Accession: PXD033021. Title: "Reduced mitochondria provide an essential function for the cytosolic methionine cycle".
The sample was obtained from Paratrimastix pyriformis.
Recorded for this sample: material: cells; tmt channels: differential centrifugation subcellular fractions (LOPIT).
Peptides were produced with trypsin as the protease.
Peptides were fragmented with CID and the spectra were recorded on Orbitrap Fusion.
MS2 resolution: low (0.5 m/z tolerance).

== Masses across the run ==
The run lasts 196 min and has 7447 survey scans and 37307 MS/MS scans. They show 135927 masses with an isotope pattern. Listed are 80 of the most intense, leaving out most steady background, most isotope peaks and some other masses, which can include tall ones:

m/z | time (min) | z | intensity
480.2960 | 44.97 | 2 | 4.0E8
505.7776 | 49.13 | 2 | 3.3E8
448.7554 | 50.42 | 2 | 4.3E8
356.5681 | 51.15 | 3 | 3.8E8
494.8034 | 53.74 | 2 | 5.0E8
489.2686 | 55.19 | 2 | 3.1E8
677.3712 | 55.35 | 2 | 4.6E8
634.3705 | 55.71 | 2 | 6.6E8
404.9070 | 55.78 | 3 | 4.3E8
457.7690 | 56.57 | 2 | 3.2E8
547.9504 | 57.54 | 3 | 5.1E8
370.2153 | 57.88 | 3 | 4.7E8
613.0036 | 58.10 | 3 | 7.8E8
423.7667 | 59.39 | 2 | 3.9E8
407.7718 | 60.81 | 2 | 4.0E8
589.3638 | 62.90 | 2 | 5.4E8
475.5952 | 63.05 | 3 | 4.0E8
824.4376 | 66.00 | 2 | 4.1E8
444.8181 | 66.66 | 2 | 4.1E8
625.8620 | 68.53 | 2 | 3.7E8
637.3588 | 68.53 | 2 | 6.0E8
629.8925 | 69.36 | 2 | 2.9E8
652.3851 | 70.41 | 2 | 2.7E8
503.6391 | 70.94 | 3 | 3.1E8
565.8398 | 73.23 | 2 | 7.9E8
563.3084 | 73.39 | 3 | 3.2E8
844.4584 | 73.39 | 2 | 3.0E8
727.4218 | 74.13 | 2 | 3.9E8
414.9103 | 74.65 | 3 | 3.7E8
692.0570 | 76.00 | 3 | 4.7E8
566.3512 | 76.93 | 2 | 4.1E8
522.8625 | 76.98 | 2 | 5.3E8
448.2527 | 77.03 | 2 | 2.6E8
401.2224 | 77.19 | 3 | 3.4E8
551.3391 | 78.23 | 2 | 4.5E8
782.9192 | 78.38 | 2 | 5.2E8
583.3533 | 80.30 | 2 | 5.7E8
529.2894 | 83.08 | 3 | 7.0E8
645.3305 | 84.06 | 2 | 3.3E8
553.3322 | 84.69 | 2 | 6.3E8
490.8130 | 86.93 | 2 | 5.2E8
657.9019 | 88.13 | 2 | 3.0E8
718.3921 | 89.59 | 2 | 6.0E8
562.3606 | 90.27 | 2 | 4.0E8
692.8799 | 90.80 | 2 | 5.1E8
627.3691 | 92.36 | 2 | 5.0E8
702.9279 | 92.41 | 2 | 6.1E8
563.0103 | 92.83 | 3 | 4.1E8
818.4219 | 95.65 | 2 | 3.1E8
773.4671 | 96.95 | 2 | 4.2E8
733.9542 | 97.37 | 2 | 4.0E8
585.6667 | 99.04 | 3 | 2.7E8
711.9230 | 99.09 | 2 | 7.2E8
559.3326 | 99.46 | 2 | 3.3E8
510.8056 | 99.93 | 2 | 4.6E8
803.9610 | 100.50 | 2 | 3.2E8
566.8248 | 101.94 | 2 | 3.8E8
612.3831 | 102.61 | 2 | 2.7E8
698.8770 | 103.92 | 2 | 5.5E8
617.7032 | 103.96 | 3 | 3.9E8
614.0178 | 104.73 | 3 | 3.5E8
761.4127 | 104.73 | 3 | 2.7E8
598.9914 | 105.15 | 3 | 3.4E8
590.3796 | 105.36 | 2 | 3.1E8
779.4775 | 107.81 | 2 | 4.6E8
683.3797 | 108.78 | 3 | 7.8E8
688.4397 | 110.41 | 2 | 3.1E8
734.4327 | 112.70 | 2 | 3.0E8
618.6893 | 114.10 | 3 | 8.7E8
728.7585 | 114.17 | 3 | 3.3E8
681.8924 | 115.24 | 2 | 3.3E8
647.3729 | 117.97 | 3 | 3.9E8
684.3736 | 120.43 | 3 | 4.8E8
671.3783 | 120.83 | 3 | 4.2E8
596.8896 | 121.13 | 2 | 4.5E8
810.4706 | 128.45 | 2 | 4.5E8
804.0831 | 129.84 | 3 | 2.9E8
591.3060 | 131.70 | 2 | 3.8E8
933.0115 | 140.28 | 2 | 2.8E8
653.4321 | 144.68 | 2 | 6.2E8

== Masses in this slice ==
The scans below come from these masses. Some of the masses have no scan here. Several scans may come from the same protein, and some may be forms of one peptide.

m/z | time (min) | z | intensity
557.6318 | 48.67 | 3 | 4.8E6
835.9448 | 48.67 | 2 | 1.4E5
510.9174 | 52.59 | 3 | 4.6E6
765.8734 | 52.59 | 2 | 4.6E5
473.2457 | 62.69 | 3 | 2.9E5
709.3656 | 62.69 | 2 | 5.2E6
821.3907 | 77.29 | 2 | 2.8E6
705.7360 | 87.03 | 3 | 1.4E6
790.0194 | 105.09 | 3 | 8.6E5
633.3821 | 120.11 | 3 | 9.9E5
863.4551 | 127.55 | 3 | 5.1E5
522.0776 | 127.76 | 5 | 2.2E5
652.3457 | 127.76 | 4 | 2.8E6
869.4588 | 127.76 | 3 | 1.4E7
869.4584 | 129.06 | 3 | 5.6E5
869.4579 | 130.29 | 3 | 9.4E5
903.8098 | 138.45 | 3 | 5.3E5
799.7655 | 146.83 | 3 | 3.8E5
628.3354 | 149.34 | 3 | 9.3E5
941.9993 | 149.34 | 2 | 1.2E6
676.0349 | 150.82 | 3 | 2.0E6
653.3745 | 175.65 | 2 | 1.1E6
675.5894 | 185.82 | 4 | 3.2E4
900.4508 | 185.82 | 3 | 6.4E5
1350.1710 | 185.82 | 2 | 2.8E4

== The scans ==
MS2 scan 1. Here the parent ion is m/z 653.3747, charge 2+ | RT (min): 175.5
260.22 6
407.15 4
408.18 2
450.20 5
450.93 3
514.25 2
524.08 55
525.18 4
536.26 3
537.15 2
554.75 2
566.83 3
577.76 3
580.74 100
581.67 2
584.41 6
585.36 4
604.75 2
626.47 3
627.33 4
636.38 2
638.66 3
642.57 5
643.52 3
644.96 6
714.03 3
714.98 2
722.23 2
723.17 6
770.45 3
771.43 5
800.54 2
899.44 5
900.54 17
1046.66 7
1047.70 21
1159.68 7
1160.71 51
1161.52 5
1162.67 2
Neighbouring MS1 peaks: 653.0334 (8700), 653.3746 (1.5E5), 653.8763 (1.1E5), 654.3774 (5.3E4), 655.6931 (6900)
Annotation: b8 = 1159.68, b7 = 1046.66, y2 = 260.22, b4 = 584.41, b6 = 899.44, y3 = 407.15, b5 = 770.45, y4 = 536.26
Top hit: (+229.16)-LAAVWEFIQ (0.85)

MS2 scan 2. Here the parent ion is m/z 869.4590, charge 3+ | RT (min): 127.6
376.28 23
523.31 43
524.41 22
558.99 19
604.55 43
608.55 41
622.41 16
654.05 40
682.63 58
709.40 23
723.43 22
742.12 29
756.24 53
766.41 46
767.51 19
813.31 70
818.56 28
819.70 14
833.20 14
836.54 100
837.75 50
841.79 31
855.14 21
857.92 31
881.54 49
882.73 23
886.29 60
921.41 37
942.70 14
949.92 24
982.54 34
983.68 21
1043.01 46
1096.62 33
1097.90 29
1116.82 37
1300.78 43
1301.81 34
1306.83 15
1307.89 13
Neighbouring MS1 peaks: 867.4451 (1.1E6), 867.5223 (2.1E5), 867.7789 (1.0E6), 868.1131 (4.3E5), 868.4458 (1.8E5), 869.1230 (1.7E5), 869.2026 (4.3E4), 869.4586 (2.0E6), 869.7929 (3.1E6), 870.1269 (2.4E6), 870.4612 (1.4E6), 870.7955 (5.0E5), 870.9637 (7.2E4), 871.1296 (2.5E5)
Annotation: b6 = 836.54, b13++ = 813.31, y13++ = 886.29, b11++ = 682.63, b12++ = 756.24, y5 = 881.54, b17++ = 1043.01, y4 = 766.41, y2 = 523.31, y9 = 1300.78, b9++ = 604.55, b10++ = 654.05, b15++ = 921.41, y6 = 982.54, y9 isotope = 1301.81, y7 = 1096.62, b6-H2O = 818.56, b16++ = 949.92, y1 = 376.28, y5 isotope = 882.73, y3 = 709.40, b5 = 723.43, y6 isotope = 983.68, y4 isotope = 767.51, b4 = 622.41, b10 = 1306.83, b6-H2O isotope = 819.70, y14++ = 942.70, b10 isotope = 1307.89
Top hit: (+229.16)-AHALTLPNC(+57.02)VGFNTN(+0.98)GWFK(+229.16) (0.98)

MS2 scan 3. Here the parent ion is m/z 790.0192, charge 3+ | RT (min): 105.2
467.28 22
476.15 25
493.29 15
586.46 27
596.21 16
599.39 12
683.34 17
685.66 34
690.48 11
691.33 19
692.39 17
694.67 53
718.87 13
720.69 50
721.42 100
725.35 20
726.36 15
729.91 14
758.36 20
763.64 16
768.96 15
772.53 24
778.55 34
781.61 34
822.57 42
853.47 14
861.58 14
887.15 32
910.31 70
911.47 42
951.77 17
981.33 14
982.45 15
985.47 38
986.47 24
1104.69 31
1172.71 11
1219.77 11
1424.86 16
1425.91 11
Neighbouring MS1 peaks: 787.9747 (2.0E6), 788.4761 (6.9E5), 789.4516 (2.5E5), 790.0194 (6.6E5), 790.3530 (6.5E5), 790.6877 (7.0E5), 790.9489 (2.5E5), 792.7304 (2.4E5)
Annotation: y7 = 910.31, b9++ = 694.67, b12++ = 822.57, y7 isotope = 911.47, b6 = 985.47, b13++ = 887.15, b7++ = 586.46, b6 isotope = 986.47, y3 = 467.28, y5 = 725.35, b11++ = 758.36, b4 = 691.33, b14++ = 951.77, y11-H2O++ = 683.34, y4 = 596.21, b6++ = 493.29, y8 = 981.33, b10++ = 729.91, y6 = 853.47, y10++ = 599.39
Top hit: (+229.16)-SM(+15.99)NIMYWDTAGQEEYER (0.95)

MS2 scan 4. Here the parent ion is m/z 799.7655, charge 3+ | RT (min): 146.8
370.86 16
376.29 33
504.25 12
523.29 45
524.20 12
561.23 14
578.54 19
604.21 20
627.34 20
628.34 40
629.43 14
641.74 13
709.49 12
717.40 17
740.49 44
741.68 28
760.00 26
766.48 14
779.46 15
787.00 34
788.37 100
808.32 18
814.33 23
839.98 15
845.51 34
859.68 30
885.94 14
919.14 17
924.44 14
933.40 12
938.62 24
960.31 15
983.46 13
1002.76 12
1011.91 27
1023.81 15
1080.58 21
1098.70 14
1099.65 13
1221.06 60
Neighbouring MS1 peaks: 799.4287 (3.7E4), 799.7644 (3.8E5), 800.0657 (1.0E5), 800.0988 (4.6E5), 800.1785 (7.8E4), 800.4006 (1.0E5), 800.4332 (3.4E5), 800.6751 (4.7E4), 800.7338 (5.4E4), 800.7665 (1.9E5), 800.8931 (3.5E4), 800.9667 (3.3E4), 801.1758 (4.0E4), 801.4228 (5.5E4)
Against scan 2, the neutral mass is about 209.08 Da lighter. Recurring here: scan 2's y1, y2, y3 and y4. Moved by the same mass, divided by the ion's charge: that scan's b11++ to 578.54 (b9++ here).
Annotation: y2 = 523.29, b4 = 628.34, y1 = 376.29, b16++ = 1011.91, b8-H2O = 1080.58, b9++ = 578.54, b4 isotope = 629.43, y4 = 766.48, b8 = 1098.70, y2 isotope = 524.20, y3 = 709.49, b16-H2O++ = 1002.76
Top hit: (+229.16)-ALTLPNC(+57.02)VGFNTNGWFK(+229.16) (0.90)

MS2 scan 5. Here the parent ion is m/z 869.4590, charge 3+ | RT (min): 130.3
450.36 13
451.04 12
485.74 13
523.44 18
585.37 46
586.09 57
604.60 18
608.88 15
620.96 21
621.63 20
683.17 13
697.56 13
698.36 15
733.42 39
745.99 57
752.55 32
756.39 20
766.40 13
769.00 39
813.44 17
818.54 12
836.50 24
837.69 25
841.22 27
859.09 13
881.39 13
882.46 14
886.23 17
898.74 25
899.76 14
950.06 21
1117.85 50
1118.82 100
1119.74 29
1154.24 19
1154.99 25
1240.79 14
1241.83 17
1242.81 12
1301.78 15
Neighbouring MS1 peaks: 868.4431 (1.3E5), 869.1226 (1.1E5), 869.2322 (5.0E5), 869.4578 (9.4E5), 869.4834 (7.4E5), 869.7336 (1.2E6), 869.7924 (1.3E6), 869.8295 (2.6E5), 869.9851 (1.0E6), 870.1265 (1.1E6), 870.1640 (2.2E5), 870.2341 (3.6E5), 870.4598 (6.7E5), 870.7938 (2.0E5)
Annotation: y12++ = 837.69, b6 = 836.50, b12++ = 756.39, y2 = 523.44, y13++ = 886.23, b13++ = 813.44, b11++ = 683.17, y4 = 766.40, b6-H2O = 818.54
Top hit: (+229.16)-AHALTLPN(+0.98)C(+57.02)VGFNTNGWFK(+229.16) (0.35) / (+229.16)-AHALTLPNC(+57.02)VGFNTN(+0.98)GWFK(+229.16) (0.15)

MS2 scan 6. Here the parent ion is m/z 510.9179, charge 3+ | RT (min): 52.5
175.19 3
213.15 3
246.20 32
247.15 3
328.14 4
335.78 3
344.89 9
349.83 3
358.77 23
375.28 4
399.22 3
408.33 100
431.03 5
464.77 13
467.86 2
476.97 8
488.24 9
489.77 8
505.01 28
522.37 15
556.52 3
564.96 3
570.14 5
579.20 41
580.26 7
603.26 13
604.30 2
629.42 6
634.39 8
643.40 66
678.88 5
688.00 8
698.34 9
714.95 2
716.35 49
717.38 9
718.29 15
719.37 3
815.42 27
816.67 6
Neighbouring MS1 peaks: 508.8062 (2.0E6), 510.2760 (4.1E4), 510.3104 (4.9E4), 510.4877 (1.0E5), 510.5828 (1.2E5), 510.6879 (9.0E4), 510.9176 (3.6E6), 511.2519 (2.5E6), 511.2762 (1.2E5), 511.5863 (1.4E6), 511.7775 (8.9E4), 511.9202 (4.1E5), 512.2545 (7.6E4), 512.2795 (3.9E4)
Annotation: y7++ = 408.33, b9++ = 643.40, b4 = 716.35, b3 or b8++ = 579.20, y2 = 246.20, precursor-H2O+++ = 505.01, y7 = 815.42, b4++ = 358.77, b7++ = 522.37, y6 = 718.29, y5 = 603.26, b6++ = 464.77, b4 isotope = 717.38, y4 = 488.24, b4-H2O = 698.34, b9-H2O++ = 634.39, b10++ = 678.88, y3 = 375.28, y6 isotope = 719.37, y1 = 175.19, y5 isotope = 604.30
Top hit: (+229.16)-AYDHPDDLEAR (0.99)

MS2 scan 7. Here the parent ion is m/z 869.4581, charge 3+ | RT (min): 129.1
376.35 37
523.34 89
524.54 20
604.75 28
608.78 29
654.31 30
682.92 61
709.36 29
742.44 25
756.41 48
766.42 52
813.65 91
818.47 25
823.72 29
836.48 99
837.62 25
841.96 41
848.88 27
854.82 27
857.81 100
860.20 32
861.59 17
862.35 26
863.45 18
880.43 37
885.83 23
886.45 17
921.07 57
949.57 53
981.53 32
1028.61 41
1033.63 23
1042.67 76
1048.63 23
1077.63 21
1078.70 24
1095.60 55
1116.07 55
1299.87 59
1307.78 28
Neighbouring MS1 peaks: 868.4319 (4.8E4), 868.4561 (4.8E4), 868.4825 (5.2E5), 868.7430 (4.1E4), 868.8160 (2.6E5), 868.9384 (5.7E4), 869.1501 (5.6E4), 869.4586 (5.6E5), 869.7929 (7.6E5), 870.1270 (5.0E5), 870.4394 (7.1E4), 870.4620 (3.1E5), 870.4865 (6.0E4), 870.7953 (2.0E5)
Same precursor as scan 2. A modification may sit on another residue here, which would move the fragments between the two sites. Recurring here: that scan's b15++, b16++, b17++, y1, y2, y3, y4 and y13++.
Annotation: b6 = 836.48, b13++ = 813.65, y2 = 523.34, b17++ = 1042.67, b11++ = 682.92, b15++ = 921.07, b18++ = 1116.07, y7 = 1095.60, b16++ = 949.57, y4 = 766.42, b12++ = 756.41, y5 = 880.43, y1 = 376.35, y6 = 981.53, b10++ = 654.31, y3 = 709.36, b10 = 1307.78, b9++ = 604.75, b6-H2O = 818.47, b17-H2O++ = 1033.63, b8 = 1048.63, y13++ = 885.83, y7-H2O = 1077.63, y2 isotope = 524.54
Top hit: (+229.16)-AHALTLPN(+0.98)C(+57.02)VGFNTNGWFK(+229.16) (0.95)

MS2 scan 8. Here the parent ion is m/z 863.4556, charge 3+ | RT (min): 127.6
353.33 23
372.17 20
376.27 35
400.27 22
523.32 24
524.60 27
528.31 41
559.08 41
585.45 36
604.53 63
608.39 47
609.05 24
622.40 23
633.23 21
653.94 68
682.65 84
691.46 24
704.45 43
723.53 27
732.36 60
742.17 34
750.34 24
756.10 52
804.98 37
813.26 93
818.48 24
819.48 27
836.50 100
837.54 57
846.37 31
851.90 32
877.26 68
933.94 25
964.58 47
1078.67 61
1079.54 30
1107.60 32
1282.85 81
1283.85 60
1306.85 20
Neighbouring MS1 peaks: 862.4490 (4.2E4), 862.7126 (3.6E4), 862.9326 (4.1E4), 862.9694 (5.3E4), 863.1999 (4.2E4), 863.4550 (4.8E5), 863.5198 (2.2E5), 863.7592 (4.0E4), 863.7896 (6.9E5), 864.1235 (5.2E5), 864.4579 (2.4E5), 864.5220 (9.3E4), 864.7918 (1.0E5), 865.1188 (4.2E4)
Compared with scan 7, this peptide measures about 18.01 Da lighter. Shared peaks include that scan's b6, b9++, b10++, b11++, b12++, b13++, y1 and y2. Shifted by that mass, divided by the ion's charge: that scan's y13++ to 877.26.
Annotation: b6 = 836.50, b13++ = 813.26, b11++ = 682.65, y9 = 1282.85, b10++ = 653.94, y13++ = 877.26, b9++ = 604.53, y7 = 1078.67, y9 isotope = 1283.85, b6 isotope = 837.54, b12++ = 756.10, y6 = 964.58, y1 = 376.27, y7 isotope = 1079.54, b8++ = 524.60, y12-H2O++ or b6-NH3 = 819.48, b5 = 723.53, y14++ = 933.94, y10++ or y3-H2O = 691.46, y2 = 523.32, b6-H2O = 818.48, b5-H2O++ = 353.33, b4 = 622.40, y9-H2O++ or y9-NH3++ = 633.23, b10 = 1306.85
Top hit: (+229.16)-AHALTLPNC(+57.02)VGFNTN(-17.03)GWFK(+229.16) (0.65)

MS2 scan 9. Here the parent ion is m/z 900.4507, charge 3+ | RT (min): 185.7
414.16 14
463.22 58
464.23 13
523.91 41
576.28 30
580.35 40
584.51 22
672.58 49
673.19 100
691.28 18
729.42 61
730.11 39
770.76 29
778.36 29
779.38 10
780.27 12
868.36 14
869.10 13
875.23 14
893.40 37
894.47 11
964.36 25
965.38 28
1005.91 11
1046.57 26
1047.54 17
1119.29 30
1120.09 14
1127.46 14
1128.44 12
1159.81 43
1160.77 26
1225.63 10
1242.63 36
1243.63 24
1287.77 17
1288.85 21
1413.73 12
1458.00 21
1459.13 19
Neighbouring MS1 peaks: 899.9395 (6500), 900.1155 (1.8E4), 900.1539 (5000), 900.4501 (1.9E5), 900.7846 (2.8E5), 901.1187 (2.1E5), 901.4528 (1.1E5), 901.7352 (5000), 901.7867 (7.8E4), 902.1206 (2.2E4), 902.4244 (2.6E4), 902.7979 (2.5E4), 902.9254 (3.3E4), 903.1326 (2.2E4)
Against scan 1, this peptide measures about 1393.60 Da heavier. Shared peaks include that scan's b4, b7 and b8.
Annotation: b10++ = 673.19, b11++ = 729.42, y3 = 463.22, b8 = 1159.81, b7++ = 523.91, b8++ = 580.35, y7 = 893.40, y10 = 1242.63, b18++ = 1119.29, y4 = 576.28, y6 = 778.36, y13++ or b5 = 770.76, y16++ = 965.38, b8 isotope = 1160.77, b7 = 1046.57, y8 = 964.36, y10 isotope = 1243.63, b4 = 584.51, b11 = 1458.00, b11 isotope = 1459.13, y5 = 691.28, b9 = 1287.77, b7 isotope = 1047.54, y9 = 1127.46, b2 = 414.16, b13++ = 868.36, y3 isotope = 464.23, y9 isotope = 1128.44, y7 isotope = 894.47, y6 isotope = 779.38
Top hit: (+229.16)-LAAVWEFIQGIDYADSDIC(+57.02)QR (0.99)

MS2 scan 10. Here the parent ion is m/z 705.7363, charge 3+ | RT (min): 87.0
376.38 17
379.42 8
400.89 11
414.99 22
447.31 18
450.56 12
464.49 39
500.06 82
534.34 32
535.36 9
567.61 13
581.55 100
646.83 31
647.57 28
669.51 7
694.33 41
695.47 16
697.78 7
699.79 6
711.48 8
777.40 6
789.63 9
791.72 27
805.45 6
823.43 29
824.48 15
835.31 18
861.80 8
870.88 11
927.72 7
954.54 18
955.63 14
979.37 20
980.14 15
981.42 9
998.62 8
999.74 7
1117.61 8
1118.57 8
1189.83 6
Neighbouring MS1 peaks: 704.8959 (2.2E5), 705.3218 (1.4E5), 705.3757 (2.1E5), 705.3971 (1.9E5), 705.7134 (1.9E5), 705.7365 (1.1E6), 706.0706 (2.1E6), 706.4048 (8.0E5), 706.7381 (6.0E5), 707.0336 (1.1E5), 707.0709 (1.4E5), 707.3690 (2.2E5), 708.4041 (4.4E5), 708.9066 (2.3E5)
Annotation: b7++ = 581.55, b6++ = 500.06, y4 = 694.33, b5++ = 464.49, y3 = 534.34, b8++ = 646.83, y5 = 823.43, b10++ = 791.72, b4++ = 414.99, b11++ = 835.31, y6 = 954.54, y2 = 447.31, y1 = 376.38, y4 isotope = 695.47, y5 isotope = 824.48, y6 isotope = 955.63, b12++ = 870.88, y3 isotope = 535.36, b9++ = 711.48, b3++ = 379.42, y7 = 1117.61, b6 = 998.62, b5 = 927.72, y5-H2O = 805.45
Top hit: (+229.16)-K(+229.16)IGAVAYMEC(+57.02)SAK(+229.16) (0.99)

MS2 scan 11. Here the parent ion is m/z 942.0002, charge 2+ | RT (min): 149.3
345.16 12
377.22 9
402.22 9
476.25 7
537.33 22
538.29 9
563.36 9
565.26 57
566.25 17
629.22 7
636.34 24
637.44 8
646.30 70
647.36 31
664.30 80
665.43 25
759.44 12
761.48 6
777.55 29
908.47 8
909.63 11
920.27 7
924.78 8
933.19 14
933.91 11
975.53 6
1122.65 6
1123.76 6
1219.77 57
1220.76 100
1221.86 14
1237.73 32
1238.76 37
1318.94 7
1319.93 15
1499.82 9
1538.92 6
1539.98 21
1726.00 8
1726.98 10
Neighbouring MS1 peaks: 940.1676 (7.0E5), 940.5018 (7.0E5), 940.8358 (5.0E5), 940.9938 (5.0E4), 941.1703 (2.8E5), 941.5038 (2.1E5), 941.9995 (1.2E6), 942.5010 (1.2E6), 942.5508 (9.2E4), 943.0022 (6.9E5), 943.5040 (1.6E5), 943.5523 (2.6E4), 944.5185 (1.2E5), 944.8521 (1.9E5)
Annotation: b4 = 664.30, y5 = 646.30, b3 = 565.26, y10 = 1219.77, b9 = 1237.73, y5 isotope = 647.36, b4 isotope = 665.43, a4 = 636.34, a3 = 537.33, b3 isotope = 566.25, precursor-H2O++ = 933.19, b1 = 345.16, precursor-NH3++ = 933.91, b2 = 402.22, y7 = 908.47, y5-NH3 = 629.22, y13 = 1538.92, b7 = 975.53
Top hit: (+229.16)-DGYVPTIFDNFPLR (0.99)

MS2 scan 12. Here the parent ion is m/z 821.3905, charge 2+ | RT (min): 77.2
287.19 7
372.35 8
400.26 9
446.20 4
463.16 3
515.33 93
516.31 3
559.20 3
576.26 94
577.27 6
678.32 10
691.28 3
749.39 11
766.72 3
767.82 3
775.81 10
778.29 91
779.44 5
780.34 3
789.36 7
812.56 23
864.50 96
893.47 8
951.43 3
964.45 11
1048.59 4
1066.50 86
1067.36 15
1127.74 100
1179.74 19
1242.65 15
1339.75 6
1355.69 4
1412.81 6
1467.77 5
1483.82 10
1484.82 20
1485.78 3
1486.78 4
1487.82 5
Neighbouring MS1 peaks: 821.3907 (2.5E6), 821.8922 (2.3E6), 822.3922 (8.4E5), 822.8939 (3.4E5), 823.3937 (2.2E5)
Compared with scan 9, this peptide measures about 1057.56 Da lighter. Shared peaks include that scan's y3, y4, y5, y6, y7, y8, y9 and y10. Moved by the same mass: that scan's b11 to 400.26 (b2 here).
Annotation: y9 = 1127.74, b6 = 864.50, y4 = 576.26, b3 = 515.33, y6 = 778.29, b8 = 1066.50, precursor-H2O++ = 812.56, b9 = 1179.74, y10 = 1242.65, b8 isotope = 1067.36, b5 = 749.39, y8 = 964.45, b4 = 678.32, b2 = 400.26, a2 = 372.35, y7 = 893.47, b1 = 287.19, y4 isotope = 577.27, b10 = 1339.75, b11 = 1467.77, y6 isotope = 779.44, y3-NH3 = 446.20, y11 = 1355.69, b8-H2O = 1048.59, b7 = 951.43, y4-NH3 = 559.20, y3 = 463.16, b3 isotope = 516.31, y5 = 691.28
Top hit: (+229.16)-GIDYADSDIC(+57.02)QR (0.99)

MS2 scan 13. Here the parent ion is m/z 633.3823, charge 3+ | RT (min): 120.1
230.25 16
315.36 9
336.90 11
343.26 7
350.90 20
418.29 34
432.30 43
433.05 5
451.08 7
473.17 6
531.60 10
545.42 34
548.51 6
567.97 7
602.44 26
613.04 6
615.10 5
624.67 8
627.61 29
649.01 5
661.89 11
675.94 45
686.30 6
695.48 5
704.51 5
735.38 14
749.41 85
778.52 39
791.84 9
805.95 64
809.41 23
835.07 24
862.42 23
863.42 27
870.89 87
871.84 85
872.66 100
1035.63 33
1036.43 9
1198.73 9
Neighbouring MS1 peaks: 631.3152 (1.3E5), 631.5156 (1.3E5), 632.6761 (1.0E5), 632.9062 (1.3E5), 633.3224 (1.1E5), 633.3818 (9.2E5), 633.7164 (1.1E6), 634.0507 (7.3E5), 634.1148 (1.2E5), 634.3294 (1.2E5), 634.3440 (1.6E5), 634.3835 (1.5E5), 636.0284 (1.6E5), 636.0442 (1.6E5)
Annotation: b8++ = 749.41, b9++ = 805.95, b7++ = 675.94, b3++ = 432.30, y10++ = 778.52, b5++ = 545.42, y8 = 1035.63, precursor-H2O+++ = 627.61, b3 = 863.42, b6++ = 602.44, y6 = 809.41, b10++ = 862.42, b2++ = 350.90, y9 = 1198.73, y8 isotope = 1036.43, a1 = 315.36, b1 = 343.26, y4 = 548.51, y5 = 695.48
Top hit: (+229.16)-IK(+229.16)YPENFFILR (0.99)

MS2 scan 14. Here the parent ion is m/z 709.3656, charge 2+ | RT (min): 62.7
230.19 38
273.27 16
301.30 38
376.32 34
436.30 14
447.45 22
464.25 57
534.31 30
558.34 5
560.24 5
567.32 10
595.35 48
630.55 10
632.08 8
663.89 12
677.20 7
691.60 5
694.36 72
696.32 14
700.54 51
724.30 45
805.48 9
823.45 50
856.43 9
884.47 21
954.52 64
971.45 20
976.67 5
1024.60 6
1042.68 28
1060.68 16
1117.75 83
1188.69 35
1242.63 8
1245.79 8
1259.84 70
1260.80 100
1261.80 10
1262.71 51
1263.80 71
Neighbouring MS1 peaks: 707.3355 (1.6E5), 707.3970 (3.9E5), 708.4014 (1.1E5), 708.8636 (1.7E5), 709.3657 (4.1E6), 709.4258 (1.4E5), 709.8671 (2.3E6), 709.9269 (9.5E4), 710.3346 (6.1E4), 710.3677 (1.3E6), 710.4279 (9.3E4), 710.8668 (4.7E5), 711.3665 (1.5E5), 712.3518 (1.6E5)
Against scan 10, this peptide measures about 697.47 Da lighter. Recurring here: that scan's y1, y2, y3, y4, y5, y6 and y7. Shifted by that mass: that scan's b6 to 301.30 (b1 here).
Annotation: y7 = 1117.75, y4 = 694.36, y6 = 954.52, b2 = 464.25, precursor-H2O++ = 700.54, y5 = 823.45, b3 = 595.35, b4 = 724.30, b1 = 301.30, y1 = 376.32, y3 = 534.31, b7 = 1042.68, y2 = 447.45, b5 = 884.47, b6 = 971.45, a1 = 273.27, a2 = 436.30, a4 = 696.32, a3 = 567.32, a5 = 856.43, y5-H2O = 805.48, y4-NH3 = 677.20, b7-H2O = 1024.60
Top hit: (+229.16)-AYMEC(+57.02)SAK(+229.16) (0.99)

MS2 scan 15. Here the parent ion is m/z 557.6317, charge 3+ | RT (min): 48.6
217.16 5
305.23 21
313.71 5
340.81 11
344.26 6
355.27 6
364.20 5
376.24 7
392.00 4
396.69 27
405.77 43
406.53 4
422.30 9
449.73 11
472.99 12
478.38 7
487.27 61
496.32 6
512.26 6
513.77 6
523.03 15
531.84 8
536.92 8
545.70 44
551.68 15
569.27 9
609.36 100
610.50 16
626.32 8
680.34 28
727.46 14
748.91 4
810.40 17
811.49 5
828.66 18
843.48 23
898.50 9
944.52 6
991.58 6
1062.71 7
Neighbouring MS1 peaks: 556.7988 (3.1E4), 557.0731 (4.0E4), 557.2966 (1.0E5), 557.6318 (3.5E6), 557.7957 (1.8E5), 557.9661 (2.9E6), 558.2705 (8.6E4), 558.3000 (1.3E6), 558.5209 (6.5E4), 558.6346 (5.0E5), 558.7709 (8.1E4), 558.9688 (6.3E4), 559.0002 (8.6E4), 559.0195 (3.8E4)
Annotation: y5 = 609.36, b7-H2O++ = 487.27, b6-H2O++ = 405.77, y6 = 680.34, y7 = 843.48, y5++ = 305.23, b6 = 828.66, b6-H2O = 810.40, y5 isotope = 610.50, b8-H2O++ or y9++ = 523.03, b5 = 727.46, y8++ = 472.99, y6++ = 340.81, b3 = 569.27, y7++ = 422.30, b4 = 626.32, b8++ = 531.84, b8 = 1062.71, y4 = 512.26, b7++ = 496.32, y8 = 944.52, b1 = 344.26, b7 = 991.58, b6-H2O isotope = 811.49, b12++ = 748.91
Top hit: (+229.16)-NPQGTTYAPSHLR (0.99)

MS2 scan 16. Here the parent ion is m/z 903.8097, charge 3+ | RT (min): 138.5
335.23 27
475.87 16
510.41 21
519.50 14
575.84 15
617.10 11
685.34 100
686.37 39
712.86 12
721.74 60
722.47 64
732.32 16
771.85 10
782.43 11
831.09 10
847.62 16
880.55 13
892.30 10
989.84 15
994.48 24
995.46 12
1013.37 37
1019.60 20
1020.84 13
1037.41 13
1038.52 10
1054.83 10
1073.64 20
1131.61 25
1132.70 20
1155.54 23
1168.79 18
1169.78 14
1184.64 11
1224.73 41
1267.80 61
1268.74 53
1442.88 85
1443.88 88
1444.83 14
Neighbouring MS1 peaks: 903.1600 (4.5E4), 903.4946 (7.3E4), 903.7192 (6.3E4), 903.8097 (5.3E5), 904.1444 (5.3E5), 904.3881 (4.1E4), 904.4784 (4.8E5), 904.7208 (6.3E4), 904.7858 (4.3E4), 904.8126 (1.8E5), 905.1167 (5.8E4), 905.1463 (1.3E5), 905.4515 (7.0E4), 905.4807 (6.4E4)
Annotation: b5 = 685.34, y12 isotope = 1443.88, y12 = 1442.88, b11 = 1267.80, y12++ = 721.74, b11 isotope = 1268.74, b5 isotope = 686.37, y18++ = 1013.37, y9 = 1131.61, y8 = 994.48, b20++ = 1155.54, b9-H2O = 1019.60, y9 isotope = 1132.70, b10 = 1168.79, y7 = 847.62, b8++ or y12-H2O+++ = 475.87, y6 = 732.32, b17++ = 989.84, b9++ = 519.50, b10 isotope = 1169.78, y15++ = 880.55, y8 isotope = 995.46, b6 = 782.43, y10++ = 617.10, y13++ = 771.85
Top hit: (+229.16)-IVGGEPPASMVPLTHFDESDLLR (0.99)

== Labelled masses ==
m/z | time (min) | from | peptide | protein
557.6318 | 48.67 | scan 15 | (+229.16)-NPQGTTYAPSHLR | Cation/H+ exchanger protein 1 (A0ABQ8U7P9)
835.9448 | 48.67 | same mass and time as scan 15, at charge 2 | (+229.16)-NPQGTTYAPSHLR | Cation/H+ exchanger protein 1 (A0ABQ8U7P9)
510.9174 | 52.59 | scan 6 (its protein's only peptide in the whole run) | (+229.16)-AYDHPDDLEAR | Alcohol dehydrogenase (A0ABQ8UKW2) (rests on one peptide)
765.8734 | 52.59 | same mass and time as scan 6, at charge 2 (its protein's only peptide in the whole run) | (+229.16)-AYDHPDDLEAR | Alcohol dehydrogenase (A0ABQ8UKW2) (rests on one peptide)
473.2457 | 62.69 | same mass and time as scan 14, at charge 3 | (+229.16)-AYMEC(+57.02)SAK(+229.16) | Ras-related small GTPase (A0ABQ8UCN6)
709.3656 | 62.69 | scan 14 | (+229.16)-AYMEC(+57.02)SAK(+229.16) | Ras-related small GTPase (A0ABQ8UCN6)
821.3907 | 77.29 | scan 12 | (+229.16)-GIDYADSDIC(+57.02)QR | Alpha-galactosidase (A0ABQ8V192)
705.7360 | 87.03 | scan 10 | (+229.16)-K(+229.16)IGAVAYMEC(+57.02)SAK(+229.16) | Ras-related small GTPase (A0ABQ8UCN6)
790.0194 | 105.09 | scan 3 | (+229.16)-SM(+15.99)NIMYWDTAGQEEYER | Ras-related small GTPase (A0ABQ8UCN6)
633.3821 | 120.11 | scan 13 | (+229.16)-IK(+229.16)YPENFFILR | Serine/threonine-protein phosphatase (A0ABQ8U9H9)
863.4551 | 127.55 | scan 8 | (+229.16)-AHALTLPNC(+57.02)VGFNTN(-17.03)GWFK(+229.16) (uncertain) | Alpha-galactosidase (A0ABQ8V192), if the peptide is right
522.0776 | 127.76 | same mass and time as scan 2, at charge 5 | (+229.16)-AHALTLPNC(+57.02)VGFNTN(+0.98)GWFK(+229.16) | Alpha-galactosidase (A0ABQ8V192)
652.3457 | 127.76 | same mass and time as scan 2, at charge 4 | (+229.16)-AHALTLPNC(+57.02)VGFNTN(+0.98)GWFK(+229.16) | Alpha-galactosidase (A0ABQ8V192)
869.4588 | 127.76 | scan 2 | (+229.16)-AHALTLPNC(+57.02)VGFNTN(+0.98)GWFK(+229.16) | Alpha-galactosidase (A0ABQ8V192)
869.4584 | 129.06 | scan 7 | (+229.16)-AHALTLPN(+0.98)C(+57.02)VGFNTNGWFK(+229.16) | Alpha-galactosidase (A0ABQ8V192)
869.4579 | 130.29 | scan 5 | (+229.16)-AHALTLPN(+0.98)C(+57.02)VGFNTNGWFK(+229.16) (only a guess) | Alpha-galactosidase (A0ABQ8V192), if the peptide is right
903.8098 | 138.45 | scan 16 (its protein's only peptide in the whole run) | (+229.16)-IVGGEPPASMVPLTHFDESDLLR | Uncharacterized protein (A0ABQ8UMB6) (rests on one peptide)
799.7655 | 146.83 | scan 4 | (+229.16)-ALTLPNC(+57.02)VGFNTNGWFK(+229.16) | Alpha-galactosidase (A0ABQ8V192)
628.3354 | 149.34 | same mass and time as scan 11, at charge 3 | (+229.16)-DGYVPTIFDNFPLR | Ras-related small GTPase (A0ABQ8UCN6)
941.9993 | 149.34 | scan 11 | (+229.16)-DGYVPTIFDNFPLR | Ras-related small GTPase (A0ABQ8UCN6)
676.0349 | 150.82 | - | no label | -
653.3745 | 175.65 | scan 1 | (+229.16)-LAAVWEFIQ | Alpha-galactosidase (A0ABQ8V192)
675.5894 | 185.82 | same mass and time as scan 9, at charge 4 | (+229.16)-LAAVWEFIQGIDYADSDIC(+57.02)QR | Alpha-galactosidase (A0ABQ8V192)
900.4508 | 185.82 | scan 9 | (+229.16)-LAAVWEFIQGIDYADSDIC(+57.02)QR | Alpha-galactosidase (A0ABQ8V192)
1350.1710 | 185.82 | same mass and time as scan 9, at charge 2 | (+229.16)-LAAVWEFIQGIDYADSDIC(+57.02)QR | Alpha-galactosidase (A0ABQ8V192)

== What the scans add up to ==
- Scans 1, 2, 4, 7, 9 and 12: 5 peptides of Alpha-galactosidase (PAPYR_53, A0ABQ8V192). These scans cover residues 38-56 and 78-98 of its 223 residues. Scans 5 and 8 may belong here too.
- Scans 3, 10, 11 and 14: 4 peptides of Ras-related small GTPase (PAPYR_9381, A0ABQ8UCN6). These scans cover residues 33-46, 53-69 and 140-152 of its 223 residues.